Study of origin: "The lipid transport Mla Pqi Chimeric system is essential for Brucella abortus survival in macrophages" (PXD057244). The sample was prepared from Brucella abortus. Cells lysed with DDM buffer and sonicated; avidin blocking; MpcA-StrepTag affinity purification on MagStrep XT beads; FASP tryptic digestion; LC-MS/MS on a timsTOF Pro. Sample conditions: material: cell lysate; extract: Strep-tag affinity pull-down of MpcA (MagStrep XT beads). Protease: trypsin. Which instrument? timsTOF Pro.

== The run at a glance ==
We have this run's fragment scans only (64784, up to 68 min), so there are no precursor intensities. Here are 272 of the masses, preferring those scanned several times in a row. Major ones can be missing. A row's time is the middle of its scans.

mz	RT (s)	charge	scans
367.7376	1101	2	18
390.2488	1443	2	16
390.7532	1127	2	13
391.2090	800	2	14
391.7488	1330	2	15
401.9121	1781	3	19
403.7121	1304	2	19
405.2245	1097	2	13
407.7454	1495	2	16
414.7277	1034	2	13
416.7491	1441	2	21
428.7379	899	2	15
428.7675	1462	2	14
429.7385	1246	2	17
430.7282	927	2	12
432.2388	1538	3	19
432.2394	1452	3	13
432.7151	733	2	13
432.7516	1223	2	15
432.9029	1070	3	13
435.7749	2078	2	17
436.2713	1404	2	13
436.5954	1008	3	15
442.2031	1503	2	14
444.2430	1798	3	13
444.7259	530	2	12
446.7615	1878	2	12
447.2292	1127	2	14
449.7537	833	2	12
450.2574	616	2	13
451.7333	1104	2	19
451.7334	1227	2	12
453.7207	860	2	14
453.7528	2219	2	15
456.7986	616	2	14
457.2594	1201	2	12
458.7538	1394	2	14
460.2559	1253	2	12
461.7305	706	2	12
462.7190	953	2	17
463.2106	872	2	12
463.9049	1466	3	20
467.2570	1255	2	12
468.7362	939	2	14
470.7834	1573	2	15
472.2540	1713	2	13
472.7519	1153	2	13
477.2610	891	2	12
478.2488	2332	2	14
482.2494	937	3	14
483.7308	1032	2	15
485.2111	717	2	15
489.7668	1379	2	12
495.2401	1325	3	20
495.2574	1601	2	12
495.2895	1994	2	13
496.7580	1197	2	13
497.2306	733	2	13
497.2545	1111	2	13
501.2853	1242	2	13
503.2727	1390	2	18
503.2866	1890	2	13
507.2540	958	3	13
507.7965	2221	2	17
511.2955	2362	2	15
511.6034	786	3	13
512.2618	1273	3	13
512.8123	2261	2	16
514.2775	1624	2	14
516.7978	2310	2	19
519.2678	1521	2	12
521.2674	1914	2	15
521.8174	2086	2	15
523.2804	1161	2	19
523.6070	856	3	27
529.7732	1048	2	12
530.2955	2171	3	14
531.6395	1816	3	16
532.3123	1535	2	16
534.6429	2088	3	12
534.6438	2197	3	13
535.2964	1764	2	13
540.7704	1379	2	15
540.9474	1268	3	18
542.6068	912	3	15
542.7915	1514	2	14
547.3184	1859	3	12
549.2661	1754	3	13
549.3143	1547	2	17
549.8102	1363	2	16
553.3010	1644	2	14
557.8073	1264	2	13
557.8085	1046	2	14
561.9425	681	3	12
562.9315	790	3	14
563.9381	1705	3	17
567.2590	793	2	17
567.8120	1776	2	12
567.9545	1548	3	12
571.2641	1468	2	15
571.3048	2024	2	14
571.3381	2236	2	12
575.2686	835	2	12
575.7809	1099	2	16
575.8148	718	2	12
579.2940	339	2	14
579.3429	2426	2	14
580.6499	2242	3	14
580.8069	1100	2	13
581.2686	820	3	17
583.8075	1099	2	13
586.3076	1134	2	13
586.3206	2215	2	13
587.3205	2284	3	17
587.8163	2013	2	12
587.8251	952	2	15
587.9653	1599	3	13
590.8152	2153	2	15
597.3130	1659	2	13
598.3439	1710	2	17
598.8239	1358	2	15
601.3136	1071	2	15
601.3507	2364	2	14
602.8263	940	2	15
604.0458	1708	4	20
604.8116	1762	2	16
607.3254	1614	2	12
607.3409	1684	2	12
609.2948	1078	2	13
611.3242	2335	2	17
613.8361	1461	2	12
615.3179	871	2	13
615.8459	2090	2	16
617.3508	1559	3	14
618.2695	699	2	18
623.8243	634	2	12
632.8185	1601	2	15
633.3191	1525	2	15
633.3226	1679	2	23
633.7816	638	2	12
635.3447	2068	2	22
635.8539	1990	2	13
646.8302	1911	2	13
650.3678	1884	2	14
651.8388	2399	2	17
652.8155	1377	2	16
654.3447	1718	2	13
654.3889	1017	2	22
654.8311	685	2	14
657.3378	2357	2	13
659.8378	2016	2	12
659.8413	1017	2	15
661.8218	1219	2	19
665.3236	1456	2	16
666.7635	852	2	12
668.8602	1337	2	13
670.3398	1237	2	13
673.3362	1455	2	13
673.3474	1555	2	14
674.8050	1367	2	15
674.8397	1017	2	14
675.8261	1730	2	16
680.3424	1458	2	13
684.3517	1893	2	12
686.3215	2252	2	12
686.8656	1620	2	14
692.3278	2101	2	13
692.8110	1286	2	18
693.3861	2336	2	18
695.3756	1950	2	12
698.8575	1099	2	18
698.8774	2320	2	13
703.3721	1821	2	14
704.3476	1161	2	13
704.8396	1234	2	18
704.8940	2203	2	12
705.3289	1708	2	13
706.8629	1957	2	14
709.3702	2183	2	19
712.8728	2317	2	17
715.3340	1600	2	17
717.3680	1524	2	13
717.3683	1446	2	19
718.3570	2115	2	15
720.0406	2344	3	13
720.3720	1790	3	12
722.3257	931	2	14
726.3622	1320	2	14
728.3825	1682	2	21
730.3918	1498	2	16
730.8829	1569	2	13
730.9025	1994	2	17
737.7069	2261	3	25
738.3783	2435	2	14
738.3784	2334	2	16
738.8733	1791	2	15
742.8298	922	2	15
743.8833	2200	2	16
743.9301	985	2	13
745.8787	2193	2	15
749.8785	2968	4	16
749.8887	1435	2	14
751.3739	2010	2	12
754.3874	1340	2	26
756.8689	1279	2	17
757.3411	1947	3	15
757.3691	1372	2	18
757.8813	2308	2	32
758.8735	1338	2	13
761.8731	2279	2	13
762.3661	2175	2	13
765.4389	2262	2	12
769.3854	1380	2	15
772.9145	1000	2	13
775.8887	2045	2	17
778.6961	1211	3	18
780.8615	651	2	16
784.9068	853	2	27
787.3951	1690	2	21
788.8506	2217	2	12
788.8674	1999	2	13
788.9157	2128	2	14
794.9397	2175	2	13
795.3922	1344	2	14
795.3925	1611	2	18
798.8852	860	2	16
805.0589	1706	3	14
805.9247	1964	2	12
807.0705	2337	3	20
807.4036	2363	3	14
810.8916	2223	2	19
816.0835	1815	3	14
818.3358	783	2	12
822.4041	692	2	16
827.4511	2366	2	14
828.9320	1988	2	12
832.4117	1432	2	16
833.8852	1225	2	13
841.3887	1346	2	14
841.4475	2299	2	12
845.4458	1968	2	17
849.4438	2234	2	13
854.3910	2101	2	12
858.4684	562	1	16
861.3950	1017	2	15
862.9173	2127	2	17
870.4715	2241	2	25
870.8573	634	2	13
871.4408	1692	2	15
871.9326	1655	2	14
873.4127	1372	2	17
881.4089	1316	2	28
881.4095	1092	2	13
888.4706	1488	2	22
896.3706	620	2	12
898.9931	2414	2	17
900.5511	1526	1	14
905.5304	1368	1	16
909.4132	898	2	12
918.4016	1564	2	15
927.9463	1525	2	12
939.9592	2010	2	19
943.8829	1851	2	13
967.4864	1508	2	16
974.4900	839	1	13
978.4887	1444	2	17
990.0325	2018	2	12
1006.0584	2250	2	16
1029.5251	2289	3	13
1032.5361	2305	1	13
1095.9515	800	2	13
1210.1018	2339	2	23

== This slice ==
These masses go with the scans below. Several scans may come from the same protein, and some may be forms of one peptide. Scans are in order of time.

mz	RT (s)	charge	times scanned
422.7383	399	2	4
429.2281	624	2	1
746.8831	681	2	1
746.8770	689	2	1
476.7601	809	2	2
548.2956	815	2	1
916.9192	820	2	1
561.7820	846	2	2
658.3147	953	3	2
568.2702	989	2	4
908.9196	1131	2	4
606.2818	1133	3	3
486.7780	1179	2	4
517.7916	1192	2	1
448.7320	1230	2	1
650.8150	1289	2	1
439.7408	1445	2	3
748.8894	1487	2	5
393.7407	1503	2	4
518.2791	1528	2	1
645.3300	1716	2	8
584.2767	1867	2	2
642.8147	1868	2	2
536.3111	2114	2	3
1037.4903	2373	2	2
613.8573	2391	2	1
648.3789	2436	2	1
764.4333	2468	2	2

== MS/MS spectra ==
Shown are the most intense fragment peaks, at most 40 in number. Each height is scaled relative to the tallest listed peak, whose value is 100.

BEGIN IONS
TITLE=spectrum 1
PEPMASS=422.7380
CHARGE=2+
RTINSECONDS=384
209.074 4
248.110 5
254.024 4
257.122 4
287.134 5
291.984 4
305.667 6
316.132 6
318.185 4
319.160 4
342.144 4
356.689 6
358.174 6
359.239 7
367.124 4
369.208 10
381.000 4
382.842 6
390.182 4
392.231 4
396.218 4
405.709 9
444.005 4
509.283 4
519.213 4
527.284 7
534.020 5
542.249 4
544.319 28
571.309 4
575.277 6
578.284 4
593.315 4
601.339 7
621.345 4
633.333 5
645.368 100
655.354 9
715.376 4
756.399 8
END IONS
Assigned peaks: int. GQA at 257.122 | int. QTG at 287.134 | b4 at 358.174 | y3 at 359.239 | y5-NH3 at 527.284 | y5 at 544.319 | y6 at 645.368 | y7-NH3 at 756.399
Peptide: AQTGQAIR
Match confidence: 98%
Could also be: none found
Source protein: D-lactate dehydrogenase (cytochrome) (BruAb1_1405, Q57C99)

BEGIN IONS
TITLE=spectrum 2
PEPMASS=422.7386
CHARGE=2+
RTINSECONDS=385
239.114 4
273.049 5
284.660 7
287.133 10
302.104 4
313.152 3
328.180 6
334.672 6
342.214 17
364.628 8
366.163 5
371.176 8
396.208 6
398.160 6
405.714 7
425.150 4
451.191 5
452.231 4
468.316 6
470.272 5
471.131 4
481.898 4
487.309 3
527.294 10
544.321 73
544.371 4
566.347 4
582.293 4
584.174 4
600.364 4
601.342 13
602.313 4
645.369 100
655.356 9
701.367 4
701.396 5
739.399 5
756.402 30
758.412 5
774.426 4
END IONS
Assigned peaks: int. QTG at 287.133 | y3-NH3 at 342.214 | y4-NH3 at 470.272 | y5-NH3 at 527.294 | y5 at 544.321 | y6 at 645.369 | y7-NH3 at 756.402
Peptide: AQTGQAIR
Match confidence: 90%
Could also be: none found
Source protein: D-lactate dehydrogenase (cytochrome) (BruAb1_1405, Q57C99)

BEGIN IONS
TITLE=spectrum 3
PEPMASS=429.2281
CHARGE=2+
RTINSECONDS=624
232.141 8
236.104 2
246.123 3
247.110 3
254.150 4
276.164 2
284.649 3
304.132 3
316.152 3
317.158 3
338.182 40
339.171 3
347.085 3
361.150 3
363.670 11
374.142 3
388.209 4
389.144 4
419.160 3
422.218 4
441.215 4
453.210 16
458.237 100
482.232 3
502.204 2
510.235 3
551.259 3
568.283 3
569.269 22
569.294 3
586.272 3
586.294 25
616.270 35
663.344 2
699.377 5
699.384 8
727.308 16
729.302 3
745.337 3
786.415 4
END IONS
Assigned peaks: y2 at 232.141 | b3-H2O at 254.150 | y5-H2O^2 at 284.649 | y4-NH3 at 441.215 | y4 at 458.237 | y5-H2O at 568.283 | y5-NH3 at 569.269 | y5 at 586.294 | y6 at 699.377 | y7 at 786.415
Peptide: ASLQPEGR
Match confidence: 99%
Could also be: none found
Source protein: Ribosomal RNA small subunit methyltransferase E (BruAb2_0470, Q578P2)

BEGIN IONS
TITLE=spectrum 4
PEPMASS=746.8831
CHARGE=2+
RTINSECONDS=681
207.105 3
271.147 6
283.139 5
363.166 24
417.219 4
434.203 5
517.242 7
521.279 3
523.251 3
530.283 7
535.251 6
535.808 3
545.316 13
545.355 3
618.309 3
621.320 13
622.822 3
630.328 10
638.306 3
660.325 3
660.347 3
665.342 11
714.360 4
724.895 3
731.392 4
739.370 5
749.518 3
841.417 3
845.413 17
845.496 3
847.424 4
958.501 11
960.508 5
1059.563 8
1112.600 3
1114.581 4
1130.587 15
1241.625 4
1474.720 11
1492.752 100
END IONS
Assigned peaks: b3 at 363.166 | b4 at 434.203 | b5-H2O at 517.242 | y9-H2O^2 at 521.279 | y9^2 at 530.283 | b5 at 535.251 | y4 at 545.316 | y11-NH3^2 at 621.320 | b6-H2O at 630.328 | y5 at 660.347 | y12^2 at 665.342 | y6-NH3 at 714.360 | y6 at 731.392 | y7 at 845.413 | y8 at 958.501 | y9 at 1059.563 | y10-H2O at 1112.600 | y10 at 1130.587 | y11-NH3 at 1241.625 | precursor at 1492.752
Peptide: YAQATINADRNQK
Match confidence: 99%
Could also be: none found
Source protein: Lytic murein transglycosylase, hypothetical (BruAb1_1807, Q57B61)

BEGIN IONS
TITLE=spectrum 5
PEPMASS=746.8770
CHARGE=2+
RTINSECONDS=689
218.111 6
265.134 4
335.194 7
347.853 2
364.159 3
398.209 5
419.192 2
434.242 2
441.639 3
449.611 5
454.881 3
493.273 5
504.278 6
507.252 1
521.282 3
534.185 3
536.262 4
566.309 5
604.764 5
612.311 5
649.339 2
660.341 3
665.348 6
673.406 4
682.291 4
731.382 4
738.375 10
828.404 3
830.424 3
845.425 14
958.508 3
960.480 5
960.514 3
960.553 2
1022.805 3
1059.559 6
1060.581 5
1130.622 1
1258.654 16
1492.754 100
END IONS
The same precursor as scan 4 and at about the same time. Shared peaks include that scan's y5, y6, y7, y8, y9 and y12^2.
Assigned peaks: y9-H2O^2 at 521.282 | y5 at 660.341 | y12^2 at 665.348 | y6 at 731.382 | y7-NH3 at 828.404 | y7 at 845.425 | y8 at 958.508 | y9 at 1059.559 | y11 at 1258.654 | precursor at 1492.754
Peptide: YAQATINADRNQK
Match confidence: 99%
Could also be: none found
Source protein: Lytic murein transglycosylase, hypothetical (BruAb1_1807, Q57B61)

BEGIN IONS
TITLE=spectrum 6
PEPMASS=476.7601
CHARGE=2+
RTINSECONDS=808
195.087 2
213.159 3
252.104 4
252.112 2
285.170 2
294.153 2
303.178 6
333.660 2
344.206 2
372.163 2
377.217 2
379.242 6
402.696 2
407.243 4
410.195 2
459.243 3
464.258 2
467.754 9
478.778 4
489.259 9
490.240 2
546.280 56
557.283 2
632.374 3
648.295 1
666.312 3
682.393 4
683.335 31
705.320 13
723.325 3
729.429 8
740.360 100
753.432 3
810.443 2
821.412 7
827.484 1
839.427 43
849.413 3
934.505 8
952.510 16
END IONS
Assigned peaks: int. GH at 195.087 | b2 at 213.159 | int. GHG at 252.112 | y2-H2O at 285.170 | y2 at 303.178 | y5-NH3^2 at 333.660 | b4 at 407.243 | b5 at 464.258 | precursor-H2O^2 at 467.754 | y3 at 489.259 | y4 at 546.280 | y5-NH3 at 666.312 | y5 at 683.335 | y6-NH3 at 723.325 | y6 at 740.360 | y7 at 839.427 | precursor at 952.510
Peptide: LVGHGWQR
Match confidence: 99%
Could also be: none found
Source protein: Lytic murein transglycosylase, hypothetical (BruAb1_1807, Q57B61)

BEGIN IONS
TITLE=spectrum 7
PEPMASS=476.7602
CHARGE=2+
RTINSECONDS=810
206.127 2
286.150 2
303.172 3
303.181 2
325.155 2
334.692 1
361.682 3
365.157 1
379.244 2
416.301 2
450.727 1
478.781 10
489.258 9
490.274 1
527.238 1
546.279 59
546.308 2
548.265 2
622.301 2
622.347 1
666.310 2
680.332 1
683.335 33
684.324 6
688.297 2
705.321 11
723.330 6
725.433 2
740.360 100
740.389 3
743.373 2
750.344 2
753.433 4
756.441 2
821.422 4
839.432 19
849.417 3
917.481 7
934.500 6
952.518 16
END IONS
The same precursor as scan 6 and at about the same time. The peaks in common include that scan's y2, y3, y4, y5, y6 and y7.
Assigned peaks: y2-NH3 at 286.150 | y2 at 303.181 | y3 at 489.258 | y4 at 546.279 | y5-NH3 at 666.310 | y5 at 683.335 | y6-NH3 at 723.330 | y6 at 740.360 | y7 at 839.432 | precursor at 952.518
Peptide: LVGHGWQR
Match confidence: 99%
Could also be: none found
Source protein: Lytic murein transglycosylase, hypothetical (BruAb1_1807, Q57B61)

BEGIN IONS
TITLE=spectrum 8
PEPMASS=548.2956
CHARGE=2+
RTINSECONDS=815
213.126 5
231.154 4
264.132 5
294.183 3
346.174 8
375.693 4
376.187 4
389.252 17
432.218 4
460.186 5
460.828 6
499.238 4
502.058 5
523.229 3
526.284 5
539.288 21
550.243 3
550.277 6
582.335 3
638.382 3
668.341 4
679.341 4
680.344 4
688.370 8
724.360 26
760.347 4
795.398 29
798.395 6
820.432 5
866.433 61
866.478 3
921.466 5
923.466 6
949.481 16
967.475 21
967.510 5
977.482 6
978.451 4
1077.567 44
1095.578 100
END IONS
Assigned peaks: b2-NH3 at 213.126 | y3 at 389.252 | precursor-H2O^2 at 539.288 | y6 at 724.360 | y7 at 795.398 | y8 at 866.433 | b9 at 921.466 | y9-H2O at 949.481 | y9 at 967.475 | precursor at 1095.578
Peptide: KTAAGYDLTR
Match confidence: 99%
Could also be: none found
Source protein: D-lactate dehydrogenase (cytochrome) (BruAb1_1405, Q57C99)

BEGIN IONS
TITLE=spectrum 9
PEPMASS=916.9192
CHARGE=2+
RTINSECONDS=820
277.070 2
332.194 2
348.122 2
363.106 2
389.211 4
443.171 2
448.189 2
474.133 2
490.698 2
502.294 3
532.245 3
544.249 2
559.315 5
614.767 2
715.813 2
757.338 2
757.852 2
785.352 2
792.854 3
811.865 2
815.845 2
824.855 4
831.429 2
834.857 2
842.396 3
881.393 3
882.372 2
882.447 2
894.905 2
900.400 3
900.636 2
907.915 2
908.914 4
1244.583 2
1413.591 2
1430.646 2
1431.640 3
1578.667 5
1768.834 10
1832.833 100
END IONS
Assigned peaks: y3 at 332.194 | y4 at 389.211 | y5 at 502.294 | b5 at 532.245 | y6 at 559.315 | y14^2 at 715.813 | y16-CH4SO^2 at 792.854 | y16-H2O^2 at 815.845 | y16^2 at 824.855 | b17-H2O^2 at 834.857 | y17^2 at 881.393 | y9 at 882.447 | precursor-H2O^2 at 907.915 | y12 at 1244.583 | y14-NH3 at 1413.591 | y14 at 1430.646 | y14 M+1 at 1431.640 | precursor at 1832.833
Peptide: AIAM[Oxidation]EGTC[Carbamidomethyl]TGEHGIGQGK
Match confidence: 99%
Could also be: none found
Source protein: D-lactate dehydrogenase (cytochrome) (BruAb1_1405, Q57C99)

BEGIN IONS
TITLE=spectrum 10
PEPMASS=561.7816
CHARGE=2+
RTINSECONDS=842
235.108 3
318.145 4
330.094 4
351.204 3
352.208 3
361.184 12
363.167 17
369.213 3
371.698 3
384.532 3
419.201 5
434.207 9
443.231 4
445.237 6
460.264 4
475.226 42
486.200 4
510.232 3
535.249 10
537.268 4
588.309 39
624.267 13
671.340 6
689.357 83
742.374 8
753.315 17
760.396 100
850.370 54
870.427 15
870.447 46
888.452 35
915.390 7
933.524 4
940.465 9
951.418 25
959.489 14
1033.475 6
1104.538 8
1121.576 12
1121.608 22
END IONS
Compared with scan 5, the neutral mass is about 370.19 Da lighter. Moved by the same mass: scan 5's y6 to 361.184 (y3 here), y7 to 475.226 (y4 here), y8 to 588.309 (y5 here), y9 to 689.357 (y6 here), y11 to 888.452 (y8 here).
Assigned peaks: b2 at 235.108 | y3 at 361.184 | b3 at 363.167 | y7-H2O^2 at 371.698 | b4 at 434.207 | y4 at 475.226 | b5 at 535.249 | y5 at 588.309 | y6-H2O at 671.340 | y6 at 689.357 | y7-H2O at 742.374 | y7 at 760.396 | y8-H2O at 870.447 | y8 at 888.452 | y9 at 959.489
Peptide: YAQATINADR
Match confidence: 99%
Could also be: none found
Source protein: Lytic murein transglycosylase, hypothetical (BruAb1_1807, Q57B61)
Probable second peptide in the scan: AVTPENYDGR, charge 2, m/z 561.26; its peaks: b4 at 369.213 | y4 at 510.232 | y6 at 753.315 | y7 at 850.370 | y8 at 951.418

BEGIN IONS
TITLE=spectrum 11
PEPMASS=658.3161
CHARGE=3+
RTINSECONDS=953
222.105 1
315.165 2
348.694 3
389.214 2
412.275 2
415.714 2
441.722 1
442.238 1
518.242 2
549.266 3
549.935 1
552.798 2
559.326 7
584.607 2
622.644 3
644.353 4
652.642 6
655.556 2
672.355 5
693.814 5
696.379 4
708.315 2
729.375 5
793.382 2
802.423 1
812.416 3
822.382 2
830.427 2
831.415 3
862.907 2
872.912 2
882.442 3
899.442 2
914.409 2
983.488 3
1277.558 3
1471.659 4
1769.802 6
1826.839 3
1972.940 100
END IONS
Compared with scan 9, the neutral mass is about 140.10 Da heavier. Shared peaks include scan 9's y4, y6 and y9. Shifted by that mass: that scan's b5 to 672.355 (b6 here).
Assigned peaks: y3-NH3 at 315.165 | y7^2 at 348.694 | y4 at 389.214 | b8^2 at 415.714 | y9^2 at 441.722 | y6 at 559.326 | a6 at 644.353 | precursor-NH3^3 at 652.642 | b6 at 672.355 | y7 at 696.379 | b7 at 729.375 | a8 at 802.423 | b8-H2O at 812.416 | b8 at 830.427 | y9 at 882.442 | y10 at 983.488 | b12 at 1277.558 | b14 at 1471.659 | b17 at 1769.802 | b18 at 1826.839 | precursor at 1972.940
Peptide: RAIAMEGTC[Carbamidomethyl]TGEHGIGQGK
Match confidence: 99%
Could also be: none found
Source protein: D-lactate dehydrogenase (cytochrome) (BruAb1_1405, Q57C99)

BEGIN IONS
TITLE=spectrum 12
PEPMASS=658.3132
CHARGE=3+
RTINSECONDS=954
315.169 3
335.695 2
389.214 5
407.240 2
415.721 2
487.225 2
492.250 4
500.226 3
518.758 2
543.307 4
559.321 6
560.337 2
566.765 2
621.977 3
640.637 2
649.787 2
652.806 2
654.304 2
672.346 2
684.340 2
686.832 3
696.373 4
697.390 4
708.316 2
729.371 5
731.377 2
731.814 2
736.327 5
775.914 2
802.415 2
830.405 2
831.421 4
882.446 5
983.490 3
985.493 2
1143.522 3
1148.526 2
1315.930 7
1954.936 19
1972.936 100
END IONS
Same precursor as scan 11 and at about the same time. The peaks in common include scan 11's b6, b7, y4, y6, y7, y9 and y10.
Assigned peaks: y3-NH3 at 315.169 | y4 at 389.214 | y10^2 at 492.250 | b5 at 543.307 | y6 at 559.321 | b6 at 672.346 | y7 at 696.373 | b7 at 729.371 | b14^2 at 736.327 | y9 at 882.446 | y10 at 983.490 | y11 at 1143.522 | b11 at 1148.526 | precursor at 1972.936
Peptide: RAIAMEGTC[Carbamidomethyl]TGEHGIGQGK
Match confidence: 99%
Could also be: none found
Source protein: D-lactate dehydrogenase (cytochrome) (BruAb1_1405, Q57C99)

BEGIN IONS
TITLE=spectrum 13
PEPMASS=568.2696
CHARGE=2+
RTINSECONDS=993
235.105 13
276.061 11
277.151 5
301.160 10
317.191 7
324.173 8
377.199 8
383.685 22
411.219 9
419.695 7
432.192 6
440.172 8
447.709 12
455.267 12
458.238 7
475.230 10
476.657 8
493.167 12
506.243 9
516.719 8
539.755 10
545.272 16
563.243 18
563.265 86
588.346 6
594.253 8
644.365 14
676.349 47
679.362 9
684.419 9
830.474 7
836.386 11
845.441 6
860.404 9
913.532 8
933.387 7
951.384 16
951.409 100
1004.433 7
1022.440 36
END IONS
Assigned peaks: int. DC[Carbamidomethyl] at 276.061 | y3 at 377.199 | y4 at 506.243 | y5 at 563.265 | y6 at 676.349 | y7 at 836.386 | y8-H2O at 933.387 | y8 at 951.409 | y9-H2O at 1004.433 | y9 at 1022.440
Peptide: LADC[Carbamidomethyl]IGETEK
Match confidence: 99%
Could also be: none found
Source protein: D-lactate dehydrogenase (cytochrome) (BruAb1_1405, Q57C99)

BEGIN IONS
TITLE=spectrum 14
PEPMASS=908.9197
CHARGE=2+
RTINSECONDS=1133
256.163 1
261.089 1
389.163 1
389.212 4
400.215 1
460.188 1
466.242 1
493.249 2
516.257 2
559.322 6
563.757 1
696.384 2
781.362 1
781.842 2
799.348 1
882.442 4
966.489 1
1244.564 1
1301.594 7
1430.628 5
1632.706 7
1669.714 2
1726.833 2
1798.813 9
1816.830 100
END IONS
Against scan 9, the neutral mass is about 16.00 Da lighter. Shared peaks include that scan's y4, y6, y9, y12 and y14. Shifted by that mass: scan 9's b5 to 516.257.
Assigned peaks: b3 at 256.163 | y4 at 389.212 | b5 at 516.257 | y6 at 559.322 | y11-NH3^2 at 563.757 | y7 at 696.384 | y9 at 882.442 | y12 at 1244.564 | y13 at 1301.594 | y14 at 1430.628 | y16 at 1632.706 | precursor at 1816.830
Peptide: AIAMEGTC[Carbamidomethyl]TGEHGIGQGK
Match confidence: 99%
Could also be: none found
Source protein: D-lactate dehydrogenase (cytochrome) (BruAb1_1405, Q57C99)

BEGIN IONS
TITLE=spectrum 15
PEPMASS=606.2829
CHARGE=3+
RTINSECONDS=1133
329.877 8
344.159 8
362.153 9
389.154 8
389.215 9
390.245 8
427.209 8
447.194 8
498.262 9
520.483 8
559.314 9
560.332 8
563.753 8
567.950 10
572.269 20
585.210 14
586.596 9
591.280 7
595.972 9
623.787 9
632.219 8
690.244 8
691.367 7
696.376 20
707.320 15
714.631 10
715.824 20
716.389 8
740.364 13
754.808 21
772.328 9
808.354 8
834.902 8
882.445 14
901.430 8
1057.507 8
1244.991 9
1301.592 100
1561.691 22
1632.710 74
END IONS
Same neutral mass as scan 14, at another charge and at about the same time. Recurring here: that scan's y4, y6, y7, y9, y13 and y16.
Assigned peaks: y4 at 389.215 | y6 at 559.314 | y11-NH3^2 at 563.753 | y11^2 at 572.269 | y7 at 696.376 | y14-NH3^2 at 707.320 | y14^2 at 715.824 | y15-H2O^2 at 772.328 | y16-NH3^2 at 808.354 | y9 at 882.445 | y13 at 1301.592 | y15 at 1561.691 | y16 at 1632.710
Peptide: AIAMEGTC[Carbamidomethyl]TGEHGIGQGK
Match confidence: 99%
Could also be: none found
Source protein: D-lactate dehydrogenase (cytochrome) (BruAb1_1405, Q57C99)

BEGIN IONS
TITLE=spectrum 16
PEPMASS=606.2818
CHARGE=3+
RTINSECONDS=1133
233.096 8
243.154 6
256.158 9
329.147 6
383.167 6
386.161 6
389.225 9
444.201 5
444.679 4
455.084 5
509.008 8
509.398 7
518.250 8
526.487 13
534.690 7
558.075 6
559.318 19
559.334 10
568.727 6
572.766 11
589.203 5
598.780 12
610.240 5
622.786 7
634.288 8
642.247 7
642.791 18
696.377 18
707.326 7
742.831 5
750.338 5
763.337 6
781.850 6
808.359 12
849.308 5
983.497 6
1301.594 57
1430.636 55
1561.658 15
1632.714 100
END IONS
Same neutral mass as scan 14, in a different charge state and at about the same time. Shared peaks include scan 14's y6, y7, y13, y14 and y16.
Assigned peaks: y6 at 559.318 | y12^2 at 622.786 | y13-NH3^2 at 642.791 | y7 at 696.377 | y16-NH3^2 at 808.359 | y10 at 983.497 | y13 at 1301.594 | y14 at 1430.636 | y15 at 1561.658 | y16 at 1632.714
Peptide: AIAMEGTC[Carbamidomethyl]TGEHGIGQGK
Match confidence: 90%
Could also be: none found
Source protein: D-lactate dehydrogenase (cytochrome) (BruAb1_1405, Q57C99)

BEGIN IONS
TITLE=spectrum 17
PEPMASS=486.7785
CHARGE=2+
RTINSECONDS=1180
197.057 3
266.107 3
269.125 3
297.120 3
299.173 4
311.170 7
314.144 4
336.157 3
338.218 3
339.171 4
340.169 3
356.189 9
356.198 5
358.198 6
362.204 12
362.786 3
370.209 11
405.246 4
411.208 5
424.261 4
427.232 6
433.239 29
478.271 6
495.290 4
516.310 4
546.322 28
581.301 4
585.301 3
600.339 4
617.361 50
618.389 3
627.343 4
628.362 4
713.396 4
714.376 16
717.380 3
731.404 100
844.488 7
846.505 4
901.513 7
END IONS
Assigned peaks: int. INA at 299.173 | b4-NH3 at 339.171 | b4 at 356.189 | y3 at 362.204 | int. NALA at 370.209 | b5 at 427.232 | y4 at 433.239 | precursor-NH3^2 at 478.271 | y5 at 546.322 | y6-NH3 at 600.339 | y6 at 617.361 | y7-H2O at 713.396 | y7-NH3 at 714.376 | y7 at 731.404 | y8 at 844.488 | y9 at 901.513
Peptide: AGINALANTK
Match confidence: 99%
Could also be: none found
Source protein: Lytic murein transglycosylase, hypothetical (BruAb1_1807, Q57B61)

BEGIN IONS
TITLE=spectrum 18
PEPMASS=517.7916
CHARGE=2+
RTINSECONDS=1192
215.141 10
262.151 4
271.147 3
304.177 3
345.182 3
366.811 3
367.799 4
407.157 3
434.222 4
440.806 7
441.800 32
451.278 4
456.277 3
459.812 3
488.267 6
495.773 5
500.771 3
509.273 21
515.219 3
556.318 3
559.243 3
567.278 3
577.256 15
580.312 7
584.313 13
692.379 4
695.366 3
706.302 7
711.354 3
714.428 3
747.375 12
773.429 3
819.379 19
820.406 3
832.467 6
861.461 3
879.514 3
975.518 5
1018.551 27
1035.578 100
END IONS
Assigned peaks: precursor-NH3^2 at 509.273 | a5 at 556.318 | b5-NH3 at 567.278 | y4 at 580.312 | b5 at 584.313 | b6 at 747.375 | y7-NH3 at 861.461
Peptide: RALNEYLR
Match confidence: 90%
Could also be: none found
Source protein: D-lactate dehydrogenase (cytochrome) (BruAb1_1405, Q57C99)

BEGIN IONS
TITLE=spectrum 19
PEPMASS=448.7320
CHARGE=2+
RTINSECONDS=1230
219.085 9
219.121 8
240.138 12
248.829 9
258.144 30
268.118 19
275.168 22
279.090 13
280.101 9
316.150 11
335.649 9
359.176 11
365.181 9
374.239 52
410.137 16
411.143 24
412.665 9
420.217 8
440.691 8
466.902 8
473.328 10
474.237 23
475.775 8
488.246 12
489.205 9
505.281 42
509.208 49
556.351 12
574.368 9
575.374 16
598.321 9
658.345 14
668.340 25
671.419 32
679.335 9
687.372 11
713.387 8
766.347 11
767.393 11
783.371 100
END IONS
Assigned peaks: y2-NH3 at 258.144 | y2 at 275.168 | int. MVQ at 359.176 | y3 at 374.239 | int. DYM at 410.137 | y4-NH3 at 488.246 | y4 at 505.281 | int. DYMV at 509.208 | y5 at 668.340 | y6-NH3 at 766.347 | y6 at 783.371
Peptide: LDYMVQK
Match confidence: 99%
Could also be: none found
Source protein: Ribosomal RNA small subunit methyltransferase E (BruAb2_0470, Q578P2)

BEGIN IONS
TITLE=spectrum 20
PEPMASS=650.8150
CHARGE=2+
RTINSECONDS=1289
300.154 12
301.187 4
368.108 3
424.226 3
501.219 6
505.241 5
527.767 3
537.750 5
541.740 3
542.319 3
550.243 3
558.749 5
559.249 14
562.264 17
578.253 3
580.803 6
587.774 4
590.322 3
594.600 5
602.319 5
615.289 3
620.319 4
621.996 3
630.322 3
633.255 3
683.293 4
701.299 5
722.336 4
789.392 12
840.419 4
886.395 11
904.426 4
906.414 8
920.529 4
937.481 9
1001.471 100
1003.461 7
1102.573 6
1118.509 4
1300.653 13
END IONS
Assigned peaks: b3 at 300.154 | y3 at 301.187 | y10-NH3^2 at 550.243 | y10^2 at 558.749 | y5 at 562.264 | y11^2 at 615.289 | b7-NH3 at 722.336 | y7 at 789.392 | y8-CH4SO at 840.419 | b8 at 886.395 | y8 at 904.426 | y9 at 1001.471
Peptide: ALDPDNIM[Oxidation]NPGK
Match confidence: 99%
Could also be: none found
Source protein: D-lactate dehydrogenase (cytochrome) (BruAb1_1405, Q57C99)

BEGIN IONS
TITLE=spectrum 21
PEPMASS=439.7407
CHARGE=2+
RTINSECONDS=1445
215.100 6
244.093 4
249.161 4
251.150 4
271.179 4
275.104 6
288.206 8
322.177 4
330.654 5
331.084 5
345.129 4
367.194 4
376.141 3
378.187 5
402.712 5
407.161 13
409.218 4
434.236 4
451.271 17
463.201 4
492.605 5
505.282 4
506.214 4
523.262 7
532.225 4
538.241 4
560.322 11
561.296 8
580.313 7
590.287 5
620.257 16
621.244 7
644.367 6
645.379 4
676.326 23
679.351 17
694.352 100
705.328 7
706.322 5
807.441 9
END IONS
Assigned peaks: int. NE at 244.093 | a3 at 271.179 | y2 at 288.206 | int. NEY at 407.161 | y3 at 451.271 | y4 at 580.313 | y5 at 694.352 | y6 at 807.441
Peptide: ALNEYLR
Match confidence: 99%
Could also be: none found
Source protein: D-lactate dehydrogenase (cytochrome) (BruAb1_1405, Q57C99)

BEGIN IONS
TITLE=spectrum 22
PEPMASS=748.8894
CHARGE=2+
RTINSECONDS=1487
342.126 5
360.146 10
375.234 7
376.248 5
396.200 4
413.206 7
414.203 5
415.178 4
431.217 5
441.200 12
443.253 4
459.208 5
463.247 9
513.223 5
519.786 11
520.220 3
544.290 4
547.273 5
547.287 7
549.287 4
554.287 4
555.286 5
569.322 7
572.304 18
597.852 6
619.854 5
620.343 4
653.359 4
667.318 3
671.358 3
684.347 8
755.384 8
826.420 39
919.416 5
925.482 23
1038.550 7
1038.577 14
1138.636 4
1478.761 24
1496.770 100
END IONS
Assigned peaks: none made
Peptide: unassigned

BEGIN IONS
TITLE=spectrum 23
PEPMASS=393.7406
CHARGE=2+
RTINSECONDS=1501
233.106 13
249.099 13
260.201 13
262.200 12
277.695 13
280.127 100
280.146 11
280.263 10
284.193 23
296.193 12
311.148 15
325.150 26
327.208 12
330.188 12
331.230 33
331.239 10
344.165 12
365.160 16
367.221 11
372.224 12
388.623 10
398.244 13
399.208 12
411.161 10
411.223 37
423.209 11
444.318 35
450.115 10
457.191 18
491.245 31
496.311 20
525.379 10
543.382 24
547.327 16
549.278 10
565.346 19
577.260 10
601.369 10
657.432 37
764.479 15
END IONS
Assigned peaks: y2 at 260.201 | b3-H2O at 325.150 | y3 at 331.230 | y4 at 444.318 | y5 at 543.382 | y6 at 657.432
Peptide: ENVLALK
Match confidence: 98%
Could also be: none found
Source protein: D-lactate dehydrogenase (cytochrome) (BruAb1_1405, Q57C99)

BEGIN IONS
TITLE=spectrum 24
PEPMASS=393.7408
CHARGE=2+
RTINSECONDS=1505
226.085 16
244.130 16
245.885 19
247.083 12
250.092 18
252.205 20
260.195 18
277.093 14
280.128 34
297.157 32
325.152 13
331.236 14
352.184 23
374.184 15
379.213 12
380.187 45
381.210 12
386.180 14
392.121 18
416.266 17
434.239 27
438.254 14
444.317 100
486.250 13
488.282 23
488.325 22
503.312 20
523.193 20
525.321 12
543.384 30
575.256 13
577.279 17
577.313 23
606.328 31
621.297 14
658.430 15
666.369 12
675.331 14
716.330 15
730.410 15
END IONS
Same precursor as scan 23 and at about the same time. Recurring here: scan 23's y2, y3, y4 and y5.
Assigned peaks: b2-H2O at 226.085 | y2 at 260.195 | b3-H2O at 325.152 | y3 at 331.236 | y4 at 444.317 | y5 at 543.384
Peptide: ENVLALK
Match confidence: 95%
Could also be: none found
Source protein: D-lactate dehydrogenase (cytochrome) (BruAb1_1405, Q57C99)

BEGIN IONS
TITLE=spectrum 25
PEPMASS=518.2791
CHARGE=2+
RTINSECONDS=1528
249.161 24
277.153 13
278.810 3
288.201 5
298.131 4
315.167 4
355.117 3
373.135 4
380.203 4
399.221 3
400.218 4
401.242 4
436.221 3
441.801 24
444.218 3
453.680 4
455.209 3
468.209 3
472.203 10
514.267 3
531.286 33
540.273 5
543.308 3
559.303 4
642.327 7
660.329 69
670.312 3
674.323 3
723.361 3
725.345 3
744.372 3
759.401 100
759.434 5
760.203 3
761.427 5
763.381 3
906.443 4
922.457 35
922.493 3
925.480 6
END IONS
Assigned peaks: a2 at 249.161 | b2 at 277.153 | y2 at 288.201 | int. ENE at 373.135 | y6^2 at 380.203 | y3-NH3 at 400.218 | int. VENE at 472.203 | y4-NH3 at 514.267 | y4 at 531.286 | y5 at 660.329 | y6 at 759.401 | y7 at 922.457
Peptide: LYVENELR
Match confidence: 99%
Could also be: none found
Source protein: Ribosomal RNA small subunit methyltransferase E (BruAb2_0470, Q578P2)

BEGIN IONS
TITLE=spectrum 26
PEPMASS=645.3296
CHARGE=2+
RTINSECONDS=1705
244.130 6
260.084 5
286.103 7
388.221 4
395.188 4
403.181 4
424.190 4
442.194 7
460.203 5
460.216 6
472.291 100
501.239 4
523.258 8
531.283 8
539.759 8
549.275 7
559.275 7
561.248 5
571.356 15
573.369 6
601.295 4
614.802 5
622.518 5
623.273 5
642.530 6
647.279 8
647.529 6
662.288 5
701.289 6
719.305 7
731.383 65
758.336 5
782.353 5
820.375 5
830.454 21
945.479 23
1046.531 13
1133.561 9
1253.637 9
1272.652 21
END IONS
Assigned peaks: b3 at 244.130 | int. VSTD at 403.181 | b5-H2O at 442.194 | b5 at 460.203 | y4 at 472.291 | b6 at 559.275 | y5 at 571.356 | b7-H2O at 701.289 | b7 at 719.305 | y6 at 731.383 | y7 at 830.454 | y8 at 945.479 | y9 at 1046.531 | y10 at 1133.561
Peptide: GVSTDVC[Carbamidomethyl]VPISR
Match confidence: 99%
Could also be: none found
Source protein: D-lactate dehydrogenase (cytochrome) (BruAb1_1405, Q57C99)

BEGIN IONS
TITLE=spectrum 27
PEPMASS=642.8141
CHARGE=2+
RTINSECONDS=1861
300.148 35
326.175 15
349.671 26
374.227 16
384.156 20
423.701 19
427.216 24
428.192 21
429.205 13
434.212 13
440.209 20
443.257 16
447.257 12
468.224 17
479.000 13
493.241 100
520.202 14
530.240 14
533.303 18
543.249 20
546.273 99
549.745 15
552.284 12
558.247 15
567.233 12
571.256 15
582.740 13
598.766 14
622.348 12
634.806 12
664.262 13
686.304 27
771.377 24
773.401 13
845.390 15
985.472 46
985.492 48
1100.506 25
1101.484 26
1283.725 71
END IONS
Compared with scan 20, the neutral mass is about 16.00 Da lighter. Moved by the same mass: that scan's y5 to 546.273, y7 to 773.401, y9 to 985.472.
Assigned peaks: y9^2 at 493.241 | y5 at 546.273 | int. PDNIM at 571.256 | y7 at 773.401 | y9 at 985.472 | y10 at 1100.506
Peptide: ALDPDNIMNPGK
Match confidence: 90%
Could also be: none found
Source protein: D-lactate dehydrogenase (cytochrome) (BruAb1_1405, Q57C99)

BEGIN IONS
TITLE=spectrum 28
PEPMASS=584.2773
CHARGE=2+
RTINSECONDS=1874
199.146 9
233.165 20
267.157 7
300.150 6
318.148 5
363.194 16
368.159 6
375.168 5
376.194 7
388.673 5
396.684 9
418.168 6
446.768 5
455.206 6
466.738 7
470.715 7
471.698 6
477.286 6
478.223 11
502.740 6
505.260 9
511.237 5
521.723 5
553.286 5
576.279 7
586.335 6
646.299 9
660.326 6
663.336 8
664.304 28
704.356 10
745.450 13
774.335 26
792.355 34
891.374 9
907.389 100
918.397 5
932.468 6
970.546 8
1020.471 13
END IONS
Assigned peaks: a2 at 233.165 | y3 at 363.194 | y6^2 at 396.684 | y4 at 478.223 | y5-H2O at 646.299 | y5 at 664.304 | y6 at 792.355 | y7 at 907.389 | y8 at 1020.471
Peptide: FLDQWDTSR
Match confidence: 99%
Could also be: none found
Source protein: Ribosomal RNA small subunit methyltransferase E (BruAb2_0470, Q578P2)

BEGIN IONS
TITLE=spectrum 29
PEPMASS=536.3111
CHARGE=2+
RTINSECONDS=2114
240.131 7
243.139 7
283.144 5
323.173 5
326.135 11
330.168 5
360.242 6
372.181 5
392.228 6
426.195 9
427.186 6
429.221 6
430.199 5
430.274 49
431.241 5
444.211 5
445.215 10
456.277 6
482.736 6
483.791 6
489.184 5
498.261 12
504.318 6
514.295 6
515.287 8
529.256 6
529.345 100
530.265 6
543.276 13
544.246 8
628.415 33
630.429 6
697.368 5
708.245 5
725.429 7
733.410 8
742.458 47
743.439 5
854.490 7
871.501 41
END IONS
Assigned peaks: b3 at 330.168 | b4-H2O at 426.195 | b4-NH3 at 427.186 | y4 at 430.274 | b4 at 444.211 | y9-H2O^2 at 483.791 | a5 at 515.287 | y5 at 529.345 | b5 at 543.276 | y6 at 628.415 | y7-NH3 at 725.429 | y7 at 742.458 | y8 at 871.501
Peptide: SLENVVALAR
Match confidence: 99%
Could also be: none found
Source protein: D-lactate dehydrogenase (cytochrome) (BruAb1_1405, Q57C99)

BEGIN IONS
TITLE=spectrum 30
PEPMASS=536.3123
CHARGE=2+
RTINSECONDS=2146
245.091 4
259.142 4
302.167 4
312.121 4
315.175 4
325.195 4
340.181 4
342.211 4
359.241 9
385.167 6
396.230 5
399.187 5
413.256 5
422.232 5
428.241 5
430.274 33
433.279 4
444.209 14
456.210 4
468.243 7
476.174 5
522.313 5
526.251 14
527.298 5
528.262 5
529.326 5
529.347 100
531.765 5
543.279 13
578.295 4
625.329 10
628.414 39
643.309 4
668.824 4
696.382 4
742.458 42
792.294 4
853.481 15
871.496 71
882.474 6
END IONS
Same precursor as scan 29. Recurring here: scan 29's b4, b5, y4, y5, y6, y7 and y8.
Assigned peaks: y3-NH3 at 342.211 | y3 at 359.241 | y4 at 430.274 | b4 at 444.209 | b5-NH3 at 526.251 | y5 at 529.347 | b5 at 543.279 | y6 at 628.414 | y7 at 742.458 | y8 at 871.496
Peptide: SLENVVALAR
Match confidence: 99%
Could also be: none found
Source protein: D-lactate dehydrogenase (cytochrome) (BruAb1_1405, Q57C99)

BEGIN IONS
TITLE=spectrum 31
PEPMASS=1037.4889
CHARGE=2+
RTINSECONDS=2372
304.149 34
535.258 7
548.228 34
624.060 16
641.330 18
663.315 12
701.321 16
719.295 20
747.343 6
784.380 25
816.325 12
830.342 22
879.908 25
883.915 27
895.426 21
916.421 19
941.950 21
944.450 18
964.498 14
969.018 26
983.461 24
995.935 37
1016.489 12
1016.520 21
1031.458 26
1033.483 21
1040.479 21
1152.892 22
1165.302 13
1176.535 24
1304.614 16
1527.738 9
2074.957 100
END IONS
Assigned peaks: b7 at 641.330 | y6 at 747.343 | y9 at 1016.520 | y10 at 1176.535 | y11 at 1304.614 | b15 at 1527.738
Peptide: ANAIEAAEQC[Carbamidomethyl]GVLSLPDC[Carbamidomethyl]R
Match confidence: 90%
Could also be: none found
Source protein: Ribosomal RNA small subunit methyltransferase E (BruAb2_0470, Q578P2)

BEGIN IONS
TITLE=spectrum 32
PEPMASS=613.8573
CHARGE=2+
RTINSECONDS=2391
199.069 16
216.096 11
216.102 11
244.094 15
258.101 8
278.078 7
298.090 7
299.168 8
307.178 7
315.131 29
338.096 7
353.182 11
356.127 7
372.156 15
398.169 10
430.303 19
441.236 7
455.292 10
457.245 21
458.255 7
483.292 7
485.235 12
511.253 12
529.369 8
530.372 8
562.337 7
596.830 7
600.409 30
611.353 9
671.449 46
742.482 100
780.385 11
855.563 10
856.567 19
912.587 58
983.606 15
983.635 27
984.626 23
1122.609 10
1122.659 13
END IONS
Assigned peaks: a2 at 216.096 | b2 at 244.094 | b3 at 315.131 | b4 at 372.156 | y4 at 430.303 | a5 at 457.245 | b5 at 485.235 | y5 at 529.369 | y6 at 600.409 | y7 at 671.449 | y8 at 742.482 | b9-NH3 at 780.385 | y9 at 855.563 | y10 at 912.587 | y11 at 983.635
Peptide: NEAGIAAAVGILK
Match confidence: 99%
Could also be: none found
Source protein: D-lactate dehydrogenase (cytochrome) (BruAb1_1405, Q57C99)

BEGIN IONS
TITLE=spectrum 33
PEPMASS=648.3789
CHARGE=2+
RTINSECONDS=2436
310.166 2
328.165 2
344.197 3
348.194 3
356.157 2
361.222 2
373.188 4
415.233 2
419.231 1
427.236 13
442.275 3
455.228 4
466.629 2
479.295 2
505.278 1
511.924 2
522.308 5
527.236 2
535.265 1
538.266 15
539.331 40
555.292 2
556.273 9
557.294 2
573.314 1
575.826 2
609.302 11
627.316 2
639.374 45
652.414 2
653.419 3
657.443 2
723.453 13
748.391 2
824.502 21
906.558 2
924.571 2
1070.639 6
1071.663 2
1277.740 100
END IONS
Assigned peaks: int. PFV at 344.197 | int. FVT at 348.194 | b3-NH3 at 356.157 | b3 at 373.188 | int. FVTA at 419.231 | y4 at 442.275 | b4-NH3 at 455.228 | y5-NH3 at 522.308 | y5 at 539.331 | b5-H2O at 555.292 | b5-NH3 at 556.273 | b6-NH3 at 627.316 | precursor-H2O^2 at 639.374 | y6 at 652.414 | y7 at 723.453 | y8 at 824.502 | y10 at 1070.639
Peptide: QPFVTAIPLGPR
Match confidence: 99%
Could also be: none found
Source protein: Ribosomal RNA small subunit methyltransferase E (BruAb2_0470, Q578P2)

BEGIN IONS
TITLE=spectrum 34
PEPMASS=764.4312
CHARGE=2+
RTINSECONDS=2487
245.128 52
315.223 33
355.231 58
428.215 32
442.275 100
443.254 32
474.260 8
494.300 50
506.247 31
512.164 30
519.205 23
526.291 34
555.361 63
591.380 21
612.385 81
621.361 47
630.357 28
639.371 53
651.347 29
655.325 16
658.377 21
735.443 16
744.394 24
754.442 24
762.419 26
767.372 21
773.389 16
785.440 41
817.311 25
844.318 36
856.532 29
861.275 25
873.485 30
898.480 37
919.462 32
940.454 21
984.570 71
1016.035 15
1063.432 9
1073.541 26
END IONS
Assigned peaks: y4 at 442.275 | b4 at 443.254 | b5-H2O at 526.291 | y5 at 555.361 | y6 at 612.385 | b6-H2O at 639.371 | b7 at 785.440 | b8-H2O at 898.480 | y9 at 984.570
Peptide: TVIETIQMGIPVAR
Match confidence: 90%
Could also be: none found
Source protein: D-lactate dehydrogenase (cytochrome) (BruAb1_1405, Q57C99)

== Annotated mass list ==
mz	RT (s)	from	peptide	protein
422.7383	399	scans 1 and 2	AQTGQAIR	D-lactate dehydrogenase (cytochrome) (Q57C99)
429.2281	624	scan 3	ASLQPEGR	Ribosomal RNA small subunit methyltransferase E (Q578P2)
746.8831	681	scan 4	YAQATINADRNQK	Lytic murein transglycosylase, hypothetical (Q57B61)
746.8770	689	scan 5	YAQATINADRNQK	Lytic murein transglycosylase, hypothetical (Q57B61)
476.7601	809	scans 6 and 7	LVGHGWQR	Lytic murein transglycosylase, hypothetical (Q57B61)
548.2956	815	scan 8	KTAAGYDLTR	D-lactate dehydrogenase (cytochrome) (Q57C99)
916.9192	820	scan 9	AIAM[Oxidation]EGTC[Carbamidomethyl]TGEHGIGQGK	D-lactate dehydrogenase (cytochrome) (Q57C99)
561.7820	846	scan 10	YAQATINADR	Lytic murein transglycosylase, hypothetical (Q57B61)
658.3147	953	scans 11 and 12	RAIAMEGTC[Carbamidomethyl]TGEHGIGQGK	D-lactate dehydrogenase (cytochrome) (Q57C99)
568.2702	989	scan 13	LADC[Carbamidomethyl]IGETEK	D-lactate dehydrogenase (cytochrome) (Q57C99)
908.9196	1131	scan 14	AIAMEGTC[Carbamidomethyl]TGEHGIGQGK	D-lactate dehydrogenase (cytochrome) (Q57C99)
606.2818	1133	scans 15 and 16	AIAMEGTC[Carbamidomethyl]TGEHGIGQGK	D-lactate dehydrogenase (cytochrome) (Q57C99)
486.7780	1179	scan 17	AGINALANTK	Lytic murein transglycosylase, hypothetical (Q57B61)
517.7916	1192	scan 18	RALNEYLR	D-lactate dehydrogenase (cytochrome) (Q57C99)
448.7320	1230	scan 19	LDYMVQK	Ribosomal RNA small subunit methyltransferase E (Q578P2)
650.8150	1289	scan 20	ALDPDNIM[Oxidation]NPGK	D-lactate dehydrogenase (cytochrome) (Q57C99)
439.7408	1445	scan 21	ALNEYLR	D-lactate dehydrogenase (cytochrome) (Q57C99)
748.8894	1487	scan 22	not assigned	-
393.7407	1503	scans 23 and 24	ENVLALK	D-lactate dehydrogenase (cytochrome) (Q57C99)
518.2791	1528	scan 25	LYVENELR	Ribosomal RNA small subunit methyltransferase E (Q578P2)
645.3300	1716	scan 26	GVSTDVC[Carbamidomethyl]VPISR	D-lactate dehydrogenase (cytochrome) (Q57C99)
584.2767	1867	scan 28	FLDQWDTSR	Ribosomal RNA small subunit methyltransferase E (Q578P2)
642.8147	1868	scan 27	ALDPDNIMNPGK	D-lactate dehydrogenase (cytochrome) (Q57C99)
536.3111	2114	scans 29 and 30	SLENVVALAR	D-lactate dehydrogenase (cytochrome) (Q57C99)
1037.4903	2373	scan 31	ANAIEAAEQC[Carbamidomethyl]GVLSLPDC[Carbamidomethyl]R	Ribosomal RNA small subunit methyltransferase E (Q578P2)
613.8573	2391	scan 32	NEAGIAAAVGILK	D-lactate dehydrogenase (cytochrome) (Q57C99)
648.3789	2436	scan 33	QPFVTAIPLGPR	Ribosomal RNA small subunit methyltransferase E (Q578P2)
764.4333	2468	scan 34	TVIETIQMGIPVAR	D-lactate dehydrogenase (cytochrome) (Q57C99)

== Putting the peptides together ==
- Scans 1, 2, 8, 9, 11, 12, 13, 14, 15, 16, 18, 20, 21, 23, 24, 26, 27, 29, 30, 32 and 34: 13 peptides of D-lactate dehydrogenase (cytochrome) (BruAb1_1405, Q57C99). These scans cover residues 2-24, 31-38, 128-135, 172-178, 195-204, 246-259, 347-368, 415-433 and 454-465 of its 468 residues.
- Scans 3, 19, 25, 28, 31 and 33: 6 peptides of Ribosomal RNA small subunit methyltransferase E (BruAb2_0470, Q578P2). These scans cover residues 4-11, 50-57, 89-95, 124-142, 150-158 and 205-216 of its 242 residues.
- Scans 4, 5, 6, 7, 10 and 17: 4 peptides of Lytic murein transglycosylase, hypothetical (BruAb1_1807, Q57B61). These scans cover residues 58-80 and 231-238 of its 275 residues.